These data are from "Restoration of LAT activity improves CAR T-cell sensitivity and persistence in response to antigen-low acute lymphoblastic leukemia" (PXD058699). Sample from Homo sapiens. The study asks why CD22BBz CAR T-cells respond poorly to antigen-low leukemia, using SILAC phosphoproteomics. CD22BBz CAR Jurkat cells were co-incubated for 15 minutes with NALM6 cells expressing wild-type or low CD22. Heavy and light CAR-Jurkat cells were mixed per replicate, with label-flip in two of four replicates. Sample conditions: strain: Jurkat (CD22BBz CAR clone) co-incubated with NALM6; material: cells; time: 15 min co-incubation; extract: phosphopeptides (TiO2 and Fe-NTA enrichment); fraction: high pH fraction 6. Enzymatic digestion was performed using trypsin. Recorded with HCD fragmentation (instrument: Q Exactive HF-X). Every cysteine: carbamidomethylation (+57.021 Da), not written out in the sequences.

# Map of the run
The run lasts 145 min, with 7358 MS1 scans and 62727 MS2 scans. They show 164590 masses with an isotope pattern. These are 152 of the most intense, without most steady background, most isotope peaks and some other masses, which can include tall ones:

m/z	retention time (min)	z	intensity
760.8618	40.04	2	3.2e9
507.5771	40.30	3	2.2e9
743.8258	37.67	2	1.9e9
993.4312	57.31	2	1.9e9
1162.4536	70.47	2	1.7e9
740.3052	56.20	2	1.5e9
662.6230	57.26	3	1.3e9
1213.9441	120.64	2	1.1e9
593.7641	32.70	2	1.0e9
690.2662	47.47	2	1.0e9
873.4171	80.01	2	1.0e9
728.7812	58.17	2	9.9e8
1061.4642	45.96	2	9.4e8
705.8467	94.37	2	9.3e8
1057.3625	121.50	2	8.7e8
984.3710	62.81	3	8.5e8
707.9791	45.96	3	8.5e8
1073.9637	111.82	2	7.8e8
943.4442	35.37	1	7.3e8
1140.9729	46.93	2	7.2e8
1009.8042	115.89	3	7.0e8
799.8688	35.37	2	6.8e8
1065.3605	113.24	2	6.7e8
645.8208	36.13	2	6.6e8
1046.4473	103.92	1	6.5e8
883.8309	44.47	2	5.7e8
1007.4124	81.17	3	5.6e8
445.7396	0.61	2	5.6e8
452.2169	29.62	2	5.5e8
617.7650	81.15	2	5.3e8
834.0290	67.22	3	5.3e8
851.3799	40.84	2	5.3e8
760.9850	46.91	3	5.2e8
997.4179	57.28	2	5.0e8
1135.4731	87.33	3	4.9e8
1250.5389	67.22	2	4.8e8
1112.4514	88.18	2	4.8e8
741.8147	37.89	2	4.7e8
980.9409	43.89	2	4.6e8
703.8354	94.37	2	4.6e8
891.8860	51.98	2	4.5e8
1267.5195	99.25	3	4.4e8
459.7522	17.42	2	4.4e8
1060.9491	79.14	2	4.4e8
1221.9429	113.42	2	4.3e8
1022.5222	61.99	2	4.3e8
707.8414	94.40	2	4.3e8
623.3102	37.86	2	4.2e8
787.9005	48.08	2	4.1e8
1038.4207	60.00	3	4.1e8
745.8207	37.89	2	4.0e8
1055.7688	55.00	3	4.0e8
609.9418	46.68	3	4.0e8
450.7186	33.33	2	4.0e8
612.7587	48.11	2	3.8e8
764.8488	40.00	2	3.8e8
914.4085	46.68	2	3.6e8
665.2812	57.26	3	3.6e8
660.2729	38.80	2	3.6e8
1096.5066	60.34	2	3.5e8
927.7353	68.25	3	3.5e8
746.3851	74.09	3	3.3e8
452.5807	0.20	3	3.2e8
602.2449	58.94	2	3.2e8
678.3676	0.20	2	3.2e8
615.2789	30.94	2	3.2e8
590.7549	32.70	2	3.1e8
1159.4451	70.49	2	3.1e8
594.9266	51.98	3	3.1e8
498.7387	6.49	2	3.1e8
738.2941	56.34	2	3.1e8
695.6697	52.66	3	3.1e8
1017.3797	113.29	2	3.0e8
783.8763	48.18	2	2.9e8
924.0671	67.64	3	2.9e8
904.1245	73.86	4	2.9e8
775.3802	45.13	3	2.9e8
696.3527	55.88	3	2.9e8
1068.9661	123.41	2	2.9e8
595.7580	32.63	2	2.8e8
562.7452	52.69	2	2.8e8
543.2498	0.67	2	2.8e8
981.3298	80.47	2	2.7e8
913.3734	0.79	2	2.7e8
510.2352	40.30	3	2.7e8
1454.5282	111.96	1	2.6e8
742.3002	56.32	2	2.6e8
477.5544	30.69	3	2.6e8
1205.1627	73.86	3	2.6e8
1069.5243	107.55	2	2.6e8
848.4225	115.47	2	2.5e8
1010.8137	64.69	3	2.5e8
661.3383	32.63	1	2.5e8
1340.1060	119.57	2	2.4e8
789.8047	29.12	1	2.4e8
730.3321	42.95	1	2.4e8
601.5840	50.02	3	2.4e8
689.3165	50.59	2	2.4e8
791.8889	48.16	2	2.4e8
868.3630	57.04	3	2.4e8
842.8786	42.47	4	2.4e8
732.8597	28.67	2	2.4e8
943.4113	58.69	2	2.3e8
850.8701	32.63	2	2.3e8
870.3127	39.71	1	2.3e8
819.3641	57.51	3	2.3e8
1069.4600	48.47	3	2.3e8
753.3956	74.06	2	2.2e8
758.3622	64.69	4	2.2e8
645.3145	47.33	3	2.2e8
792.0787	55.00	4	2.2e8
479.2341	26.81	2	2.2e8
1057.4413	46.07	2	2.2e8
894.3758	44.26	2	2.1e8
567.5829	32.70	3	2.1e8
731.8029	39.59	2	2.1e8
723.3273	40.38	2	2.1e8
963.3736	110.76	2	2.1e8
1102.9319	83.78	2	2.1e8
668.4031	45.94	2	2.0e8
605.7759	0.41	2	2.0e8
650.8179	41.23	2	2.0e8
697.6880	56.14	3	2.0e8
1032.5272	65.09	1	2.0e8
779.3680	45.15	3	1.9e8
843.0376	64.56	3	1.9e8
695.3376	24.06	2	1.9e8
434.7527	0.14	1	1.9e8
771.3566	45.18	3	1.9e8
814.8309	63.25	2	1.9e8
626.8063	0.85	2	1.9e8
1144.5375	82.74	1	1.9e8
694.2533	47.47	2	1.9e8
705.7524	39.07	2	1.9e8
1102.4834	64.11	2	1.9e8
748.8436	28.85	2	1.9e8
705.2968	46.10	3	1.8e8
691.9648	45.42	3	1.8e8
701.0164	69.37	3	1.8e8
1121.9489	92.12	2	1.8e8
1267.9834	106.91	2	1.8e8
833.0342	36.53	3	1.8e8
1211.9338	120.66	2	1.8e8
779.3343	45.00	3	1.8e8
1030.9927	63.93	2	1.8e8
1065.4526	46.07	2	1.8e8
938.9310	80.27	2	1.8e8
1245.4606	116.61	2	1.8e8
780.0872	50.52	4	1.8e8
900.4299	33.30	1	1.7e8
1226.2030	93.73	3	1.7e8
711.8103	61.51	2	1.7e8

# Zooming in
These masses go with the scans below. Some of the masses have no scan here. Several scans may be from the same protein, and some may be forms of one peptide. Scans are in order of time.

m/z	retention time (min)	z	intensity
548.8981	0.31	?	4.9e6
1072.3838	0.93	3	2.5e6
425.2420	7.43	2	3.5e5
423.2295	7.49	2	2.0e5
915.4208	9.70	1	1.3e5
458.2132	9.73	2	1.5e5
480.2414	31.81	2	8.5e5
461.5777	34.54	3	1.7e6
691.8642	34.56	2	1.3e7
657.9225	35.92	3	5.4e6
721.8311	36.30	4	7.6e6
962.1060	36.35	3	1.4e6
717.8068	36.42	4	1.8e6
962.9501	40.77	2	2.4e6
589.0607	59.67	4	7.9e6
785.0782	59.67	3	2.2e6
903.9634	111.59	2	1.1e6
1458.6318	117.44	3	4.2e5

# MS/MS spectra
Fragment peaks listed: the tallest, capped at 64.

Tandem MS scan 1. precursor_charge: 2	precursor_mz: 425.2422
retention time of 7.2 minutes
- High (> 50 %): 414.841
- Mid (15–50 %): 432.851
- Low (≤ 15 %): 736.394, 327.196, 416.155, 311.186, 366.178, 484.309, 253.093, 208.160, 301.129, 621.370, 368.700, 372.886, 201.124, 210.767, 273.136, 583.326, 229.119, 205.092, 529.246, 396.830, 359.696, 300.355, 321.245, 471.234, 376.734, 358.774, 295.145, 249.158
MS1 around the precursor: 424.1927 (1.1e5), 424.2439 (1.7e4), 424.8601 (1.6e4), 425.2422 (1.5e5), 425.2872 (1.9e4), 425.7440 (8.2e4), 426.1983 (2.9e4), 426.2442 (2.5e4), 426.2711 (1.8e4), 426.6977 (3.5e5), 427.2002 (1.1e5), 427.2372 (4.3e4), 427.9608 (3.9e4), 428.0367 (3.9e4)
Matched peaks:
ion	m/z
y2	208.160
y3	321.245
y4	484.309
y5	621.370
y5^2	311.186
y6	736.394
y6^2	368.700
b2	229.119
b3	366.178
b4	529.246
y6-H2O^2	359.696
a2	201.124
int(DHY)	416.155
int(HYLG)	471.234
Shortlist:
1) IDHYLGK[+4.0251]: 0.99
Source protein: Glucose-6-phosphate 1-dehydrogenase (G6PD, P11413)

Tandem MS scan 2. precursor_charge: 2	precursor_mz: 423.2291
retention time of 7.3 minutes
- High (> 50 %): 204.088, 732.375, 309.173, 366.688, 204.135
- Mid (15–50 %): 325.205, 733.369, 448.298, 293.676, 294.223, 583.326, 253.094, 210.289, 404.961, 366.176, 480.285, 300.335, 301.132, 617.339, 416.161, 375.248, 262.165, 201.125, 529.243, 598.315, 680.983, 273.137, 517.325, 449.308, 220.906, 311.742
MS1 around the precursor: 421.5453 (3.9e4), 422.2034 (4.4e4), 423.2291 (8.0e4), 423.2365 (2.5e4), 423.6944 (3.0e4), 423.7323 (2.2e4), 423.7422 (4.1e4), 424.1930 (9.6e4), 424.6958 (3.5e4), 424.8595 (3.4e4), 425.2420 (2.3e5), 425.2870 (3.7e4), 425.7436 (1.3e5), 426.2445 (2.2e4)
Relative to scan 1, the neutral mass is about 4.03 Da lighter. The peaks in common include scan 1's b3 and b4. Moved by the same mass, divided by the ion's charge: that scan's y2 to 204.135, y4 to 480.285, y5 to 617.339, y5^2 to 309.173, y6 to 732.375.
Matched peaks:
ion	m/z
y2	204.135
y4	480.285
y5	617.339
y5^2	309.173
y6	732.375
y6^2	366.688
b3	366.176
b4	529.243
a2	201.125
Shortlist:
1) IDHYLGK: 0.85
Source protein: Glucose-6-phosphate 1-dehydrogenase (G6PD, P11413)

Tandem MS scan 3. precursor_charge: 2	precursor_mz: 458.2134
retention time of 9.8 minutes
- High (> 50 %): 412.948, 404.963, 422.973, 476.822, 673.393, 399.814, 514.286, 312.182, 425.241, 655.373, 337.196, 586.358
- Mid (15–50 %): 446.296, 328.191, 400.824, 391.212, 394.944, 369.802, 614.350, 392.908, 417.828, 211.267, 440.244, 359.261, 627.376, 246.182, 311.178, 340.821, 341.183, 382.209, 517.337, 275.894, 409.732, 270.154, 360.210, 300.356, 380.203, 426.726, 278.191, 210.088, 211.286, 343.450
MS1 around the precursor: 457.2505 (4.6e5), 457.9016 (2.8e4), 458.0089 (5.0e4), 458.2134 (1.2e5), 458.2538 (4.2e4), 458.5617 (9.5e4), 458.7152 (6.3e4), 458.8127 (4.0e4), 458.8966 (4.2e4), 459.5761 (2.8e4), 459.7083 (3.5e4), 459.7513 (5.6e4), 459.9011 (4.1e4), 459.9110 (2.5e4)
Matched peaks:
ion	m/z
y2	246.182
y3	359.261
y4	446.296
y5	517.337
y6-H3PO4	586.358
y7-H3PO4	673.393
y7-H3PO4^2	337.196
Shortlist:
1) GSSS[+79.9663]ASIVK: 0.85
2) GSS[+79.9663]SASIVK: 0.10
These differ only in where the modification sits.
Source protein: Desmoglein-2 (DSG2, Q14126)

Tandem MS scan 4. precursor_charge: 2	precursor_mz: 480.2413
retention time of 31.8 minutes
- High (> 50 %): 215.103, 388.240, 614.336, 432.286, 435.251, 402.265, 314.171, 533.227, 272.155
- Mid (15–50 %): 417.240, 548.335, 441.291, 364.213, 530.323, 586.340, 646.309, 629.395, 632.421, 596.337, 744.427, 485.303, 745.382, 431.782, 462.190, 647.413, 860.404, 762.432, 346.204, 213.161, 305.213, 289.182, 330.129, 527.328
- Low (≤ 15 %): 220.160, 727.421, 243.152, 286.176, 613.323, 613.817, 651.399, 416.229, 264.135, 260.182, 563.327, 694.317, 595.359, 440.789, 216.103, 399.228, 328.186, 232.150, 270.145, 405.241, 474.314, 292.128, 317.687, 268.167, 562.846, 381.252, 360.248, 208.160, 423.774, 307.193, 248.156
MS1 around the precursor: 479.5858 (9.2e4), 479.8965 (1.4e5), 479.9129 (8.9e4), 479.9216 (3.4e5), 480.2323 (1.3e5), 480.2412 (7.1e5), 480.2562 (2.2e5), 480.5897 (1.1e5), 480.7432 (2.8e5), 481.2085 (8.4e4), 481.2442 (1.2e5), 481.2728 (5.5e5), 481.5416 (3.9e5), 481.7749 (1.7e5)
Matched peaks:
ion	m/z
y4	462.190
y5	533.227
y6	646.309
y7	745.382
y8	860.404
b2	215.103
b3	314.171
y2-H3PO4	220.160
y3-H3PO4	307.193
y4-H3PO4	364.213
y5-H3PO4	435.251
y6-H3PO4	548.335
y7-H3PO4	647.413
y8-H3PO4	762.432
a3	286.176
int(DVI)	328.186
Shortlist:
1) VDVIAGSS[+79.9663]K[+4.0251]: 0.70
2) VDVIAGS[+79.9663]SK[+4.0251]: 0.30
These differ only in where the modification sits.
Source protein: Bromodomain-containing protein 4 (BRD4, O60885)

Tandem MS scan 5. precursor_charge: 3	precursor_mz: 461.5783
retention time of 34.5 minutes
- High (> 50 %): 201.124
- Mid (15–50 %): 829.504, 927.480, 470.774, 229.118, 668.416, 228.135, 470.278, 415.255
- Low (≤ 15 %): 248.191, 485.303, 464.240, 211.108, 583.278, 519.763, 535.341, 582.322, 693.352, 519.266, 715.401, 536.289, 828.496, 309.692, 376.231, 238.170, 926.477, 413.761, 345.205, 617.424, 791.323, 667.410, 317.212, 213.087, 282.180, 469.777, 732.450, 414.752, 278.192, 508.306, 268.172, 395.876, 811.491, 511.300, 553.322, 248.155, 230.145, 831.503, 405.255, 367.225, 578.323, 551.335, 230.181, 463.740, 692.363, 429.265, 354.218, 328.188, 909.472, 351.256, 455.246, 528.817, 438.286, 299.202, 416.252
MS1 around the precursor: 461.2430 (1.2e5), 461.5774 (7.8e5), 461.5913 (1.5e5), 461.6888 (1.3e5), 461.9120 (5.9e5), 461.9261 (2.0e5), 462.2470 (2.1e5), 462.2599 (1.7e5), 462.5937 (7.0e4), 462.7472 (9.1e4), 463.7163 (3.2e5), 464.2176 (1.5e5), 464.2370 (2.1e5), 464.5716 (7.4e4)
Matched peaks:
ion	m/z
y2	248.191
y5	583.278
y6	715.401
y8	927.480
y8^2	464.240
b2	229.118
b3	328.188
y2-H2O	230.181
y3-H3PO4	317.212
y5-H3PO4	485.303
y6-H3PO4	617.424
y7-H3PO4	732.450
y8-H3PO4	829.504
y8-H2O	909.472
y8-H3PO4^2	415.255
y9-H2O^2	519.266
y9-NH3^2	519.763
y10-H3PO4^2	528.817
b2-H2O	211.108
a2	201.124
int(PD)	213.087
int(VQ)	228.135
int(DK[+4.0251])	248.155
int(PDK[+4.0251])	345.205
Shortlist:
1) DLVQPDK[+4.0251]PAS[+79.9663]PK[+4.0251]: 0.99
Source protein: Zinc finger CCCH domain-containing protein 14 (ZC3H14, Q6PJT7)

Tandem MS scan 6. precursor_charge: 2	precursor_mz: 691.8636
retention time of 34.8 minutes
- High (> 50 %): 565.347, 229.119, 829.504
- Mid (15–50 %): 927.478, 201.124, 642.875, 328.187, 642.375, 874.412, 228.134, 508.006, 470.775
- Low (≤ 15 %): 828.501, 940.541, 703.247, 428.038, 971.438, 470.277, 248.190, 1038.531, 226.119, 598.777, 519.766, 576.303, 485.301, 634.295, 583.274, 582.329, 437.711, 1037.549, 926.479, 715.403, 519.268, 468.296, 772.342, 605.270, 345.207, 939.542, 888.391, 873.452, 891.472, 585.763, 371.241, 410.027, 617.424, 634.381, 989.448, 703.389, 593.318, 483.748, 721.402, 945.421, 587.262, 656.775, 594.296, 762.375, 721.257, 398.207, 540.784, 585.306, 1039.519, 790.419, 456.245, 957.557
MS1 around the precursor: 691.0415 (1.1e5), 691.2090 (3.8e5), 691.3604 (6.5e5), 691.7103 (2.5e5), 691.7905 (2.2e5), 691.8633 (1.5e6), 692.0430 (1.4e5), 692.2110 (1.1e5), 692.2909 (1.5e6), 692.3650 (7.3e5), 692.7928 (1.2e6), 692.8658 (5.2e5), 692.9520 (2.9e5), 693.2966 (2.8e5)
Same neutral mass as scan 5, in a different charge state and at about the same time. Shared peaks include that scan's b2, b3, y2, y5, y6 and y8.
Matched peaks:
ion	m/z
y2	248.190
y5	583.274
y6	715.403
y8	927.478
b2	229.119
b3	328.187
b4	456.245
y5-H3PO4	485.301
y6-H3PO4	617.424
y8-H3PO4	829.504
y9-H3PO4	957.557
y9-H2O^2	519.268
b10-H3PO4	1037.549
a2	201.124
precursor-H3PO4^2	642.875
int(QP)	226.119
int(VQ)	228.134
int(PDK[+4.0251])	345.207
y9-H2O^2 13C	519.766
Shortlist:
1) DLVQPDK[+4.0251]PAS[+79.9663]PK[+4.0251]: 0.99
Source protein: Zinc finger CCCH domain-containing protein 14 (ZC3H14, Q6PJT7)

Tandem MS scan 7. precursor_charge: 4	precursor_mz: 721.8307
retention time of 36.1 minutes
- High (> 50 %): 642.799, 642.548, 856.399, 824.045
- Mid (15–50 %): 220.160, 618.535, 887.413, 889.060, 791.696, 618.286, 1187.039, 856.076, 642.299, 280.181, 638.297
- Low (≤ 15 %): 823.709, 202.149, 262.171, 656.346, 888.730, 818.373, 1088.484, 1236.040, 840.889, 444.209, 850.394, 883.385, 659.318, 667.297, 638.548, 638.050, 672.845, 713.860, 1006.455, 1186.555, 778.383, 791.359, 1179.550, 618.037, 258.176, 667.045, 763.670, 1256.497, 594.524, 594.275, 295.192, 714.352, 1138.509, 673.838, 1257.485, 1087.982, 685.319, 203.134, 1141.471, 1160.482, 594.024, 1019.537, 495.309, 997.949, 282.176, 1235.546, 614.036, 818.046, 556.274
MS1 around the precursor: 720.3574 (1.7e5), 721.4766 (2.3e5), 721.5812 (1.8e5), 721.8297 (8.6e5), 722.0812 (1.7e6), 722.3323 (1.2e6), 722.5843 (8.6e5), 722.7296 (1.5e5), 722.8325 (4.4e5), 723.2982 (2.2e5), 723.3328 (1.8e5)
Matched peaks:
ion	m/z
y2	280.181
y5	659.318
y7	887.413
y7^2	444.209
y8	1019.537
y9	1179.550
y10^2	656.346
y11^2	713.860
y12^2	778.383
y19^2	1236.040
y21^3	889.060
y21^4	667.045
b2	220.160
y2-H2O	262.171
y5-NH3	642.299
y16-H3PO4^2	1006.455
y17-H3PO4^2	1087.982
y18-H3PO4^2	1138.509
y19-H3PO4^2	1187.039
y20-H3PO4^2	1235.546
b2-H2O	202.149
b2-NH3	203.134
int(PPPTY)	556.274
int(PPPTYE)	685.319
y21^4 13C	667.297
y17-H3PO4^2 13C	1088.484
Shortlist:
1) SK[+4.0251]PPPTYES[+79.9663]EEEDK[+4.0251]CK[+4.0251]PMSYEEK[+4.0251]: 0.90
2) SK[+4.0251]PPPT[+79.9663]YESEEEDK[+4.0251]CK[+4.0251]PMSYEEK[+4.0251]: 0.05
These differ only in where the modification sits.
Source protein: Bromodomain-containing protein 4 (BRD4, O60885)

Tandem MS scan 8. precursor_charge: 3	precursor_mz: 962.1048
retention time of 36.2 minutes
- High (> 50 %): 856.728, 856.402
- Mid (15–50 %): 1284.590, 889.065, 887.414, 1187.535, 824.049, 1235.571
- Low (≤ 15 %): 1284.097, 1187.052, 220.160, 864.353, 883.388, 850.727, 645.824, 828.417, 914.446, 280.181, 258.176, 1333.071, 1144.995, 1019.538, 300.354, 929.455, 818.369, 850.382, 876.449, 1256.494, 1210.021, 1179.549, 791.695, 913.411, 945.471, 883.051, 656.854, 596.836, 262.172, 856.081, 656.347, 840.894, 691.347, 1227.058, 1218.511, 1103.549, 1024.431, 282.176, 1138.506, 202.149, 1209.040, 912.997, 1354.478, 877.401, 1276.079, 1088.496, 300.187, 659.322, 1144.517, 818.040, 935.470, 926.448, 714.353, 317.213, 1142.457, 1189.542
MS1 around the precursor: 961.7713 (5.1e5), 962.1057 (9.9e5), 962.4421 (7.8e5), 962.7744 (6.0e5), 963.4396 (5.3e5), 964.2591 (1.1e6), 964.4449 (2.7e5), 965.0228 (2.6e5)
Same neutral mass as scan 7, in a different charge state and at about the same time. The peaks in common include scan 7's b2, y2, y5, y7, y8 and y10^2.
Matched peaks:
ion	m/z
y2	280.181
y5	659.322
y7	887.414
y8	1019.538
y10^2	656.347
y21^2	1333.071
b2	220.160
b3	317.213
y2-H2O	262.172
y18-H3PO4^2	1138.506
y20-H3PO4^2	1235.571
y21-H3PO4^2	1284.097
b2-H2O	202.149
b3-NH3	300.187
precursor-H3PO4^3	929.455
y10^2 13C	656.854
y21-H3PO4^2 13C	1284.590
Shortlist:
1) SK[+4.0251]PPPTYES[+79.9663]EEEDK[+4.0251]CK[+4.0251]PMSYEEK[+4.0251]: 0.65
2) SK[+4.0251]PPPT[+79.9663]YESEEEDK[+4.0251]CK[+4.0251]PMSYEEK[+4.0251]: 0.35
These differ only in where the modification sits.
Source protein: Bromodomain-containing protein 4 (BRD4, O60885)

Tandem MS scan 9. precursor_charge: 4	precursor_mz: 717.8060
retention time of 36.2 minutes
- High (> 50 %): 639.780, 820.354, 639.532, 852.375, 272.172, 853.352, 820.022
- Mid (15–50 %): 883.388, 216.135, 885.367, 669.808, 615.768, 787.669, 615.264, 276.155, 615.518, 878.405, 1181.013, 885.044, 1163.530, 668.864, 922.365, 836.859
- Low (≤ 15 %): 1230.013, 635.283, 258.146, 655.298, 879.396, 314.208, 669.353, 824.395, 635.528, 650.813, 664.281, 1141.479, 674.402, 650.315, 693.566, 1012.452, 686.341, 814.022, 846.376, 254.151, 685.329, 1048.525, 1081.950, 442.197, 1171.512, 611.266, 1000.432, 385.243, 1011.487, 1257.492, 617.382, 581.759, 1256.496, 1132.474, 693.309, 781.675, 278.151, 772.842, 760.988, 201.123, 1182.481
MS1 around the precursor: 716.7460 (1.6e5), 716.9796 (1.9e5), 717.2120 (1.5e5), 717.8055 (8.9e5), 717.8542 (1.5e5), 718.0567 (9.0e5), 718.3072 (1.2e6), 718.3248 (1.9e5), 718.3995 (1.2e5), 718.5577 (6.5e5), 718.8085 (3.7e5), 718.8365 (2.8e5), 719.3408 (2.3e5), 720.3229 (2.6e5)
Matched peaks:
ion	m/z
y2	276.155
y5	655.298
y7	883.388
y7^2	442.197
y8	1011.487
y9	1171.512
y10^2	650.315
y13^2	836.859
y21^3	885.044
b2	216.135
b5^2	254.151
y2-H2O	258.146
y16-H3PO4^2	1000.432
y17-H3PO4^2	1081.950
y18-H3PO4^2	1132.474
y19-H3PO4^2	1181.013
precursor-H3PO4^4	693.309
y10^2 13C	650.813
precursor-H3PO4^4 13C	693.566
Shortlist:
1) SKPPPTYES[+79.9663]EEEDKCKPMSYEEK: 0.55
2) SKPPPTY[+79.9663]ESEEEDKCKPMSYEEK: 0.25
3) SKPPPT[+79.9663]YESEEEDKCKPMSYEEK: 0.20
These differ only in where the modification sits.
Source protein: Bromodomain-containing protein 4 (BRD4, O60885)

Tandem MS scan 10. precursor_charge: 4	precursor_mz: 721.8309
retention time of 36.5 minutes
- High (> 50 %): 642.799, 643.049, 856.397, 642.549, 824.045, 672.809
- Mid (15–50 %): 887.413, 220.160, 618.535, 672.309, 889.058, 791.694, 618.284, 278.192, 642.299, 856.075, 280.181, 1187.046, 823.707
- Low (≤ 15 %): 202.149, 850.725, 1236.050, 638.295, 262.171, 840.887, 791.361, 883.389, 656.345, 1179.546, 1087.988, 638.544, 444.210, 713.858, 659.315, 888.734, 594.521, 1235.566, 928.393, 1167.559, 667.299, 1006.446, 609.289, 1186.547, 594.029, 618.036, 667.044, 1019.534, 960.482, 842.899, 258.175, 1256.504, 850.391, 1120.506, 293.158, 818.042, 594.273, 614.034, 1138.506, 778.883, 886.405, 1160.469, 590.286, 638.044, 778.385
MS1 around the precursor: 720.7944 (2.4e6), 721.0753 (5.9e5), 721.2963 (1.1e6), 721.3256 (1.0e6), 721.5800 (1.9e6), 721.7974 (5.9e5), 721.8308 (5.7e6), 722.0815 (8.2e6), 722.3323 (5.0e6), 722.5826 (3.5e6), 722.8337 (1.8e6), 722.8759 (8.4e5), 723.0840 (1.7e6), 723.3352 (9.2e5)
The same precursor as scan 7 and at about the same time. Shared peaks include that scan's y7, y7^2, y8, y10^2, y11^2, y12^2, y21^3 and y21^4.
Matched peaks:
ion	m/z
y2	280.181
y5	659.315
y7	887.413
y7^2	444.210
y8	1019.534
y9^2	590.286
y10^2	656.345
y11^2	713.858
y12^2	778.385
y13^2	842.899
y21^3	889.058
y21^4	667.044
b2	220.160
y2-H2O	262.171
y5-NH3	642.299
y16-H3PO4^2	1006.446
y17-H3PO4^2	1087.988
y18-H3PO4^2	1138.506
y19-H3PO4^2	1187.046
y20-H3PO4^2	1235.566
b2-H2O	202.149
y21^4 13C	667.299
y12^2 13C	778.883
Shortlist:
1) SK[+4.0251]PPPTYES[+79.9663]EEEDK[+4.0251]CK[+4.0251]PMSYEEK[+4.0251]: 0.70
2) SK[+4.0251]PPPT[+79.9663]YESEEEDK[+4.0251]CK[+4.0251]PMSYEEK[+4.0251]: 0.15
3) SK[+4.0251]PPPTY[+79.9663]ESEEEDK[+4.0251]CK[+4.0251]PMSYEEK[+4.0251]: 0.10
These differ only in where the modification sits.
Source protein: Bromodomain-containing protein 4 (BRD4, O60885)

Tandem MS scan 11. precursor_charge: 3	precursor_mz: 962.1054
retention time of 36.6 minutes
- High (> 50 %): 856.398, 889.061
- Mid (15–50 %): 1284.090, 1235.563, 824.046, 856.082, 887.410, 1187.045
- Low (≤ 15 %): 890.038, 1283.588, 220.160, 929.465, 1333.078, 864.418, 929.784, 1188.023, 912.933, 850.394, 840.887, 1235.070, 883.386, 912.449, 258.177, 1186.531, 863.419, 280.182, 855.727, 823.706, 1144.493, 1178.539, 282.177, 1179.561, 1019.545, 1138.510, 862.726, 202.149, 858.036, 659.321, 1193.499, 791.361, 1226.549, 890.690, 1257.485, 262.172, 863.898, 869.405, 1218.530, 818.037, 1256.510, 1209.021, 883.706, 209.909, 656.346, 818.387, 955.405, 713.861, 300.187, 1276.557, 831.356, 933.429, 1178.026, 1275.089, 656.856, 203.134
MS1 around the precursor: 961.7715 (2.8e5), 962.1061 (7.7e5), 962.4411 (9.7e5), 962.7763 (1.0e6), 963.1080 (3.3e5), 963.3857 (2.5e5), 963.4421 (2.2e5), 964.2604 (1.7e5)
The same neutral mass as scan 7, in a different charge state. The peaks in common include scan 7's b2, y2, y5, y7, y9, y10^2, y11^2 and y21^3.
Matched peaks:
ion	m/z
y2	280.182
y5	659.321
y7	887.410
y9	1179.561
y10^2	656.346
y11^2	713.861
y21^2	1333.078
y21^3	889.061
b2	220.160
y2-H2O	262.172
y7-H2O	869.405
y18-H3PO4^2	1138.510
y19-H3PO4^2	1187.045
y20-H3PO4^2	1235.563
y21-H3PO4^2	1284.090
b2-H2O	202.149
b2-NH3	203.134
b3-NH3	300.187
Shortlist:
1) SK[+4.0251]PPPTYES[+79.9663]EEEDK[+4.0251]CK[+4.0251]PMSYEEK[+4.0251]: 0.65
2) SK[+4.0251]PPPT[+79.9663]YESEEEDK[+4.0251]CK[+4.0251]PMSYEEK[+4.0251]: 0.30
These differ only in where the modification sits.
Source protein: Bromodomain-containing protein 4 (BRD4, O60885)

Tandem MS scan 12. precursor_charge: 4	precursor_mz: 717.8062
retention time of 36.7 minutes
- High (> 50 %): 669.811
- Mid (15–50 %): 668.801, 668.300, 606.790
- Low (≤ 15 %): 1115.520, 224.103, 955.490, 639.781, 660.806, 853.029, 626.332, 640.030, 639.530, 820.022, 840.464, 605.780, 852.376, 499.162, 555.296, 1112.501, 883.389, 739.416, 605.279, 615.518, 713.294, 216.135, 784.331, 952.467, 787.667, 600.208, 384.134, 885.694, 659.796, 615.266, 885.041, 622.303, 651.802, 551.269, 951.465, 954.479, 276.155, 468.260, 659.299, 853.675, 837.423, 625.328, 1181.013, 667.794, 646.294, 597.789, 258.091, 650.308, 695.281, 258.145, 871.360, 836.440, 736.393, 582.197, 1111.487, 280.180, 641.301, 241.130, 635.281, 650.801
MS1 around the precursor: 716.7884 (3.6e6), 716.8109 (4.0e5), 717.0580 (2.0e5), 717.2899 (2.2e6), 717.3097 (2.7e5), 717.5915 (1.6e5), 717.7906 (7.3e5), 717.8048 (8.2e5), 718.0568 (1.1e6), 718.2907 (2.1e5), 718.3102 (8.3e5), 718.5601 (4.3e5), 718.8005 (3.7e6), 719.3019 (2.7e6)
Matched peaks:
ion	m/z
y2	276.155
y7	883.389
y10^2	650.308
b2	216.135
y2-H2O	258.145
y10-H2O^2	641.301
Shortlist:
1) SKPPPTY[+79.9663]ESEEEDKCKPMSYEEK: 0.35
2) SKPPPTYES[+79.9663]EEEDKCKPMSYEEK: 0.15
3) SKPPPT[+79.9663]YESEEEDKCKPMSYEEK: 0.05
These differ only in where the modification sits.
Source protein: Bromodomain-containing protein 4 (BRD4, O60885), if the peptide is right

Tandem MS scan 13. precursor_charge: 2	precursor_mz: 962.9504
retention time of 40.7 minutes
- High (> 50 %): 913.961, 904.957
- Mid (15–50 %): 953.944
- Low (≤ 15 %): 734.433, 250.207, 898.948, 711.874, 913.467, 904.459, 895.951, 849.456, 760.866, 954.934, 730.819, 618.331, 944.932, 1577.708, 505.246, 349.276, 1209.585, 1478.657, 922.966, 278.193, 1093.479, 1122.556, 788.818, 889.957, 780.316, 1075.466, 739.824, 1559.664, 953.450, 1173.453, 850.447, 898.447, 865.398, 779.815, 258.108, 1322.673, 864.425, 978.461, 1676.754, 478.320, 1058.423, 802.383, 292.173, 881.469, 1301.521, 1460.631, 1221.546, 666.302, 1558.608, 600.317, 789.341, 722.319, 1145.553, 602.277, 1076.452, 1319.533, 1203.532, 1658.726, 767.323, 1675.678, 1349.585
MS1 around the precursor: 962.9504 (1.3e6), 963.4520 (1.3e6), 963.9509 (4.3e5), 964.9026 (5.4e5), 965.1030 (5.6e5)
Matched peaks: none
Shortlist: unassigned

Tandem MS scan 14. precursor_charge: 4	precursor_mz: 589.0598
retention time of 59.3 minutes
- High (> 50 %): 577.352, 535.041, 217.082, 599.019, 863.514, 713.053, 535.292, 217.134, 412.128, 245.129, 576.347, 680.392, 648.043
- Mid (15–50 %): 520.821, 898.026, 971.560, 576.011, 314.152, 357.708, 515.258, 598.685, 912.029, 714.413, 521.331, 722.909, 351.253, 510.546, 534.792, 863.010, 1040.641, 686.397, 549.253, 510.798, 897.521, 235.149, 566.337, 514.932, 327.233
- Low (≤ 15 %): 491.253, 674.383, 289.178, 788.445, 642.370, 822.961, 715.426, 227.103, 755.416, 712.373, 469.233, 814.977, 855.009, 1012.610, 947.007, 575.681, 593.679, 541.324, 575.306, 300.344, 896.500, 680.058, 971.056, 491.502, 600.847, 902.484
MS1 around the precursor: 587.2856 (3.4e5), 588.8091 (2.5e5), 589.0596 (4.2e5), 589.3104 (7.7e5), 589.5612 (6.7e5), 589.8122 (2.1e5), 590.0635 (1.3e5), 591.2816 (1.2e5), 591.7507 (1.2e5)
Matched peaks:
ion	m/z
y3	351.253
y5	577.352
y5^2	289.178
y6	714.413
y6^2	357.708
y9	1040.641
y9^2	520.821
y15^2	863.514
y15^3	576.011
y16^2	947.007
y18^3	713.053
y18^4	535.041
b2	217.082
y15-NH3^2	855.009
y16-H3PO4^2	898.026
y17-H3PO4^2	971.560
int(PPK[+4.0251])	327.233
int(PFS[+79.9663])	412.128
int(PSLR[+6.0201]PE)	686.397
y18^4 13C	535.292
y15^3 13C	576.347
Shortlist:
1) SEPFS[+79.9663]PSLR[+6.0201]PEPPK[+4.0251]HPESIK[+4.0251]: 0.85
Source protein: Bromodomain-containing protein 4 (BRD4, O60885)

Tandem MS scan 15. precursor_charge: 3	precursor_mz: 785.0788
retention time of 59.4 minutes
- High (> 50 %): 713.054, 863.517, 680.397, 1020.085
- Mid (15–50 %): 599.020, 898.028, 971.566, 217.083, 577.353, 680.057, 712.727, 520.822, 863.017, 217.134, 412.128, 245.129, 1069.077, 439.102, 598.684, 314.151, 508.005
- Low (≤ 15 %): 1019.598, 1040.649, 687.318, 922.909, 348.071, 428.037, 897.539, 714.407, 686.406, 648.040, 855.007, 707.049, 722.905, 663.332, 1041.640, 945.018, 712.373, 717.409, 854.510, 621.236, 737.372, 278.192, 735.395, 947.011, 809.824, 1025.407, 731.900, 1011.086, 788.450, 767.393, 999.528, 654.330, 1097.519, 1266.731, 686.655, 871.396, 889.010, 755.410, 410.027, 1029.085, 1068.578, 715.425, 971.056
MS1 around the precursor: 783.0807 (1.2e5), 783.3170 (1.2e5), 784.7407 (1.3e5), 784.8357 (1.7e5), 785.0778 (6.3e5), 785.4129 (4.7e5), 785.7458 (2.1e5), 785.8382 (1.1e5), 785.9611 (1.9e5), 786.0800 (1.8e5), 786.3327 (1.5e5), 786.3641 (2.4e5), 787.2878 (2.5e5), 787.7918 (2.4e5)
The same neutral mass as scan 14, in a different charge state and at about the same time. Shared peaks include that scan's b2, y5, y6, y9, y9^2, y15^2, y16^2 and y18^3.
Matched peaks:
ion	m/z
y5	577.353
y6	714.407
y9	1040.649
y9^2	520.822
y11	1266.731
y15^2	863.517
y16^2	947.011
y18^2	1069.077
y18^3	713.054
b2	217.083
y15-H2O^2	854.510
y15-NH3^2	855.007
y16-H3PO4^2	898.028
y17-H3PO4^2	971.566
y18-H3PO4^2	1020.085
int(PFS[+79.9663])	412.128
Shortlist:
1) SEPFS[+79.9663]PSLR[+6.0201]PEPPK[+4.0251]HPESIK[+4.0251]: 0.85
Source protein: Bromodomain-containing protein 4 (BRD4, O60885)

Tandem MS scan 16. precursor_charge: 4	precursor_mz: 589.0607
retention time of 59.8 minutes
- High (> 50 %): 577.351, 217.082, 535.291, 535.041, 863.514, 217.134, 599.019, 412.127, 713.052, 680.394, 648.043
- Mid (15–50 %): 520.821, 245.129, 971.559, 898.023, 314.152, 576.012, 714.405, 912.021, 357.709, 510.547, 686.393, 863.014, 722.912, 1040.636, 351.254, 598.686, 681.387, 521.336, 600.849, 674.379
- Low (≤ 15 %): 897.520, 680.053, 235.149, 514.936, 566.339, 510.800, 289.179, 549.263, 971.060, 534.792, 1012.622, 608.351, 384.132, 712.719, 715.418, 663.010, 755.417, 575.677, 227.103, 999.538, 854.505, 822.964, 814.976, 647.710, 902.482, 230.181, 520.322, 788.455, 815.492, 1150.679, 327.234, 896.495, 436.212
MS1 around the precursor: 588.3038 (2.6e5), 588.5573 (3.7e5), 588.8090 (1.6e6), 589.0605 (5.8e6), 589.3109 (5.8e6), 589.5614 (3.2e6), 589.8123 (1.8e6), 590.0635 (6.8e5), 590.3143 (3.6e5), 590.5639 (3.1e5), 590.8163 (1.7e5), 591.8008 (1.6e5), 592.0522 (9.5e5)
The same neutral mass as scan 15, in a different charge state and at about the same time. Recurring here: scan 15's b2, y5, y6, y9, y9^2, y15^2 and y18^3.
Matched peaks:
ion	m/z
y3	351.254
y5	577.351
y5^2	289.179
y6	714.405
y6^2	357.709
y9	1040.636
y9^2	520.821
y15^2	863.514
y15^3	576.012
y18^3	713.052
y18^4	535.041
b2	217.082
y15-H2O^2	854.505
y16-H3PO4^2	898.023
y17-H3PO4^2	971.559
int(PPK[+4.0251])	327.234
int(PFS[+79.9663])	412.127
int(PSLR[+6.0201]PE)	686.393
y18^4 13C	535.291
Shortlist:
1) SEPFS[+79.9663]PSLR[+6.0201]PEPPK[+4.0251]HPESIK[+4.0251]: 0.85
2) SEPFSPS[+79.9663]LR[+6.0201]PEPPK[+4.0251]HPESIK[+4.0251]: 0.05
These differ only in where the modification sits.
Source protein: Bromodomain-containing protein 4 (BRD4, O60885)

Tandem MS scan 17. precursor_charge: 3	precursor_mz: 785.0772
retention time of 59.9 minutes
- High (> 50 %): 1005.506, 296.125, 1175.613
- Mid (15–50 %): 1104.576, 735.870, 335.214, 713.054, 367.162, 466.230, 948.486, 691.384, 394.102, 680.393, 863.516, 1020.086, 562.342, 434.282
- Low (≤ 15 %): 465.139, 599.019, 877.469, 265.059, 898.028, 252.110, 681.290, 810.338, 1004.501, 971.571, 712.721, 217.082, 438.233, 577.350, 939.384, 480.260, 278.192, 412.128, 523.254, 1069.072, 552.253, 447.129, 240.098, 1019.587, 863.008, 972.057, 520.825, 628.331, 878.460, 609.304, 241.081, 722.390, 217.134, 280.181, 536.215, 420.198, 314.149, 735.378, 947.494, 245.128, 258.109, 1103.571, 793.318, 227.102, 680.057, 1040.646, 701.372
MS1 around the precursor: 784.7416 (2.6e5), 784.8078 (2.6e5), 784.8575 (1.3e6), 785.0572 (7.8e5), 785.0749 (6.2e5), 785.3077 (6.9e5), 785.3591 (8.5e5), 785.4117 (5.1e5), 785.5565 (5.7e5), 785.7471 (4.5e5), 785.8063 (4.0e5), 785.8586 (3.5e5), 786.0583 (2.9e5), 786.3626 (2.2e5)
Same neutral mass as scan 14, at another charge. Shared peaks include scan 14's b2, y5, y9, y9^2, y15^2 and y18^3.
Matched peaks:
ion	m/z
y5	577.350
y9	1040.646
y9^2	520.825
y15^2	863.516
y18^2	1069.072
y18^3	713.054
b2	217.082
y16-H3PO4^2	898.028
y17-H3PO4^2	971.571
y18-H3PO4^2	1020.086
b3-H2O	296.125
Shortlist:
1) SEPFS[+79.9663]PSLR[+6.0201]PEPPK[+4.0251]HPESIK[+4.0251]: 0.80
Source protein: Bromodomain-containing protein 4 (BRD4, O60885), if the peptide is right

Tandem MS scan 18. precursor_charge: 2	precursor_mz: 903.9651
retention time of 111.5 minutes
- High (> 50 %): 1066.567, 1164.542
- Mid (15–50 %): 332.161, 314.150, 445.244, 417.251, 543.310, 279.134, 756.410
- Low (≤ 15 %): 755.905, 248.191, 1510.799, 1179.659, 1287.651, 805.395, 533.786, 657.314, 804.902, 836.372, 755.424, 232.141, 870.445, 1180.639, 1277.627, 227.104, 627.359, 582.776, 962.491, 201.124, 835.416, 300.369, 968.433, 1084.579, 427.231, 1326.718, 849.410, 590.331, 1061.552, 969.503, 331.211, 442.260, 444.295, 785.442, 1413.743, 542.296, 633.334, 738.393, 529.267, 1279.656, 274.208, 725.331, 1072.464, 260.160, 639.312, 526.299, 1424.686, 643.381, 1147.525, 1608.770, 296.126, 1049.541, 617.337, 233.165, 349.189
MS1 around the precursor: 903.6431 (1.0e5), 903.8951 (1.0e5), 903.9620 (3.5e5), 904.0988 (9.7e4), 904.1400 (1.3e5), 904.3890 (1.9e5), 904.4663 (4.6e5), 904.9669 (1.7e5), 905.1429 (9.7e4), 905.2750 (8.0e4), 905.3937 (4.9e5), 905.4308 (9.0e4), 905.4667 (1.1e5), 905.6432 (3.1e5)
Matched peaks:
ion	m/z
y2	232.141
y3	331.211
y4	444.295
y7	725.331
y9	968.433
y11	1164.542
y11^2	582.776
y12	1277.627
y12^2	639.312
y13	1424.686
y15	1608.770
y15^2	804.902
b6	643.381
y7-H3PO4	627.359
y8-H3PO4	755.424
y8-NH3	836.372
y9-H3PO4	870.445
y10-H3PO4	969.503
y11-H3PO4	1066.567
y11-NH3	1147.525
y11-H3PO4^2	533.786
y12-H3PO4	1179.659
y12-H3PO4^2	590.331
y13-H3PO4	1326.718
y14-H3PO4	1413.743
y15-H3PO4	1510.799
y15-H3PO4^2	755.905
int(PSF-H2O)	314.150
int(PSF)	332.161
int(PSFL)	445.244
int(PSFLP)	542.296
y15-H3PO4^2 13C	756.410
Shortlist:
1) VVPSFLPVDQGGS[+79.9663]LVGR: 0.99
Source protein: Desmoglein-2 (DSG2, Q14126)

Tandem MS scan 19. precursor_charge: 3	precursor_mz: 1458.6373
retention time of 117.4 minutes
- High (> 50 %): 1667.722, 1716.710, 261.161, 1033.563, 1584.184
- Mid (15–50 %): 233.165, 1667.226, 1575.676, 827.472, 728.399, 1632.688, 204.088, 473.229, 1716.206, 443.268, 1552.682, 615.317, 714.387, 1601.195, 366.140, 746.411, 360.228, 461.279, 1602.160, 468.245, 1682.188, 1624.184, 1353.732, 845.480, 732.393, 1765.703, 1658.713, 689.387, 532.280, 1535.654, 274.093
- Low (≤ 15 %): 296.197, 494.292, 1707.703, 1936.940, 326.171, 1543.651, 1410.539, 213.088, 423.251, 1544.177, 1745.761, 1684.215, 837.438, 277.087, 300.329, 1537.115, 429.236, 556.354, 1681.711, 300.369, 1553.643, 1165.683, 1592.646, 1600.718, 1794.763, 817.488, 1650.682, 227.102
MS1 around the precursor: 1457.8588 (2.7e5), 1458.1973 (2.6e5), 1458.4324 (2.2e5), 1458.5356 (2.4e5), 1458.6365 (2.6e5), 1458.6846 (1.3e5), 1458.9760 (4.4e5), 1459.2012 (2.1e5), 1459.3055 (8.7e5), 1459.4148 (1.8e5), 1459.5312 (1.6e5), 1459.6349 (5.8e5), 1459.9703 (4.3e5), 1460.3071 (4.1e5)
Matched peaks:
ion	m/z
y4	423.251
y5	494.292
y8	837.438
y10	1033.563
y11	1165.683
y17	1936.940
b2	261.161
b3	360.228
b4	461.279
b6	689.387
b7	746.411
b8	845.480
y27-H3PO4^2	1535.654
y28-H3PO4^2	1584.184
y28-H2O^2	1624.184
y30-H3PO4^2	1716.206
b4-H2O	443.268
b5-H2O	556.354
b7-H2O	728.399
b8-H2O	827.472
a2	233.165
a8	817.488
int(VTLD)	429.236
y30-H3PO4^2 13C	1716.710
Shortlist:
1) FIVTLDGVPS[+79.9663]PPGYMS[+79.9663]DQEEDM[+15.9949]CFEGMK[+4.0251]PVNQTAASNK[+4.0251]: 0.85
Source protein: Zinc finger CCCH domain-containing protein 14 (ZC3H14, Q6PJT7)

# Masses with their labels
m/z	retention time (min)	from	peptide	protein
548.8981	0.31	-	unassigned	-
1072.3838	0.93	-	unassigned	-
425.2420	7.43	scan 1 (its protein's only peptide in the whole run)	IDHYLGK[+4.0251]	G6PD (rests on one peptide)
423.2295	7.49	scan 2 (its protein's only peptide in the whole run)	IDHYLGK	G6PD (rests on one peptide)
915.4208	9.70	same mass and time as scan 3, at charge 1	GSSS[+79.9663]ASIVK (site uncertain)	DSG2
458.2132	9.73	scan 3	GSSS[+79.9663]ASIVK (site uncertain)	DSG2
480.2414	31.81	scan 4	VDVIAGSS[+79.9663]K[+4.0251] (site uncertain)	BRD4
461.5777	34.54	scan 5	DLVQPDK[+4.0251]PAS[+79.9663]PK[+4.0251]	ZC3H14
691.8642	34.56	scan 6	DLVQPDK[+4.0251]PAS[+79.9663]PK[+4.0251]	ZC3H14
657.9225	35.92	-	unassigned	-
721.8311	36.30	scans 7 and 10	SK[+4.0251]PPPTYES[+79.9663]EEEDK[+4.0251]CK[+4.0251]PMSYEEK[+4.0251] (site uncertain)	BRD4
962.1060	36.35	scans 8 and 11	SK[+4.0251]PPPTYES[+79.9663]EEEDK[+4.0251]CK[+4.0251]PMSYEEK[+4.0251] (site uncertain)	BRD4
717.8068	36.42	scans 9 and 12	SKPPPTYES[+79.9663]EEEDKCKPMSYEEK (site uncertain)	BRD4
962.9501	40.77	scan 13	unassigned	-
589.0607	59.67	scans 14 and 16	SEPFS[+79.9663]PSLR[+6.0201]PEPPK[+4.0251]HPESIK[+4.0251]	BRD4
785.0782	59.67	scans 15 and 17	SEPFS[+79.9663]PSLR[+6.0201]PEPPK[+4.0251]HPESIK[+4.0251]	BRD4
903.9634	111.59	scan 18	VVPSFLPVDQGGS[+79.9663]LVGR	DSG2
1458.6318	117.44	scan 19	FIVTLDGVPS[+79.9663]PPGYMS[+79.9663]DQEEDM[+15.9949]CFEGMK[+4.0251]PVNQTAASNK[+4.0251]	ZC3H14

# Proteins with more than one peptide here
- Scans 3 and 18: 2 peptides of Desmoglein-2 (DSG2, Q14126). These scans cover residues 668-684 and 698-706 of its 1118 residues.
- Scans 4, 7, 8, 9, 10, 11, 14, 15 and 16: 3 peptides of Bromodomain-containing protein 4 (BRD4, O60885). These scans cover residues 593-615, 686-694 and 1122-1141 of its 1362 residues. Scans 12 and 17 may belong here too.
- Scans 5, 6 and 19: 2 peptides of Zinc finger CCCH domain-containing protein 14 (ZC3H14, Q6PJT7). These scans cover residues 506-555 of its 736 residues.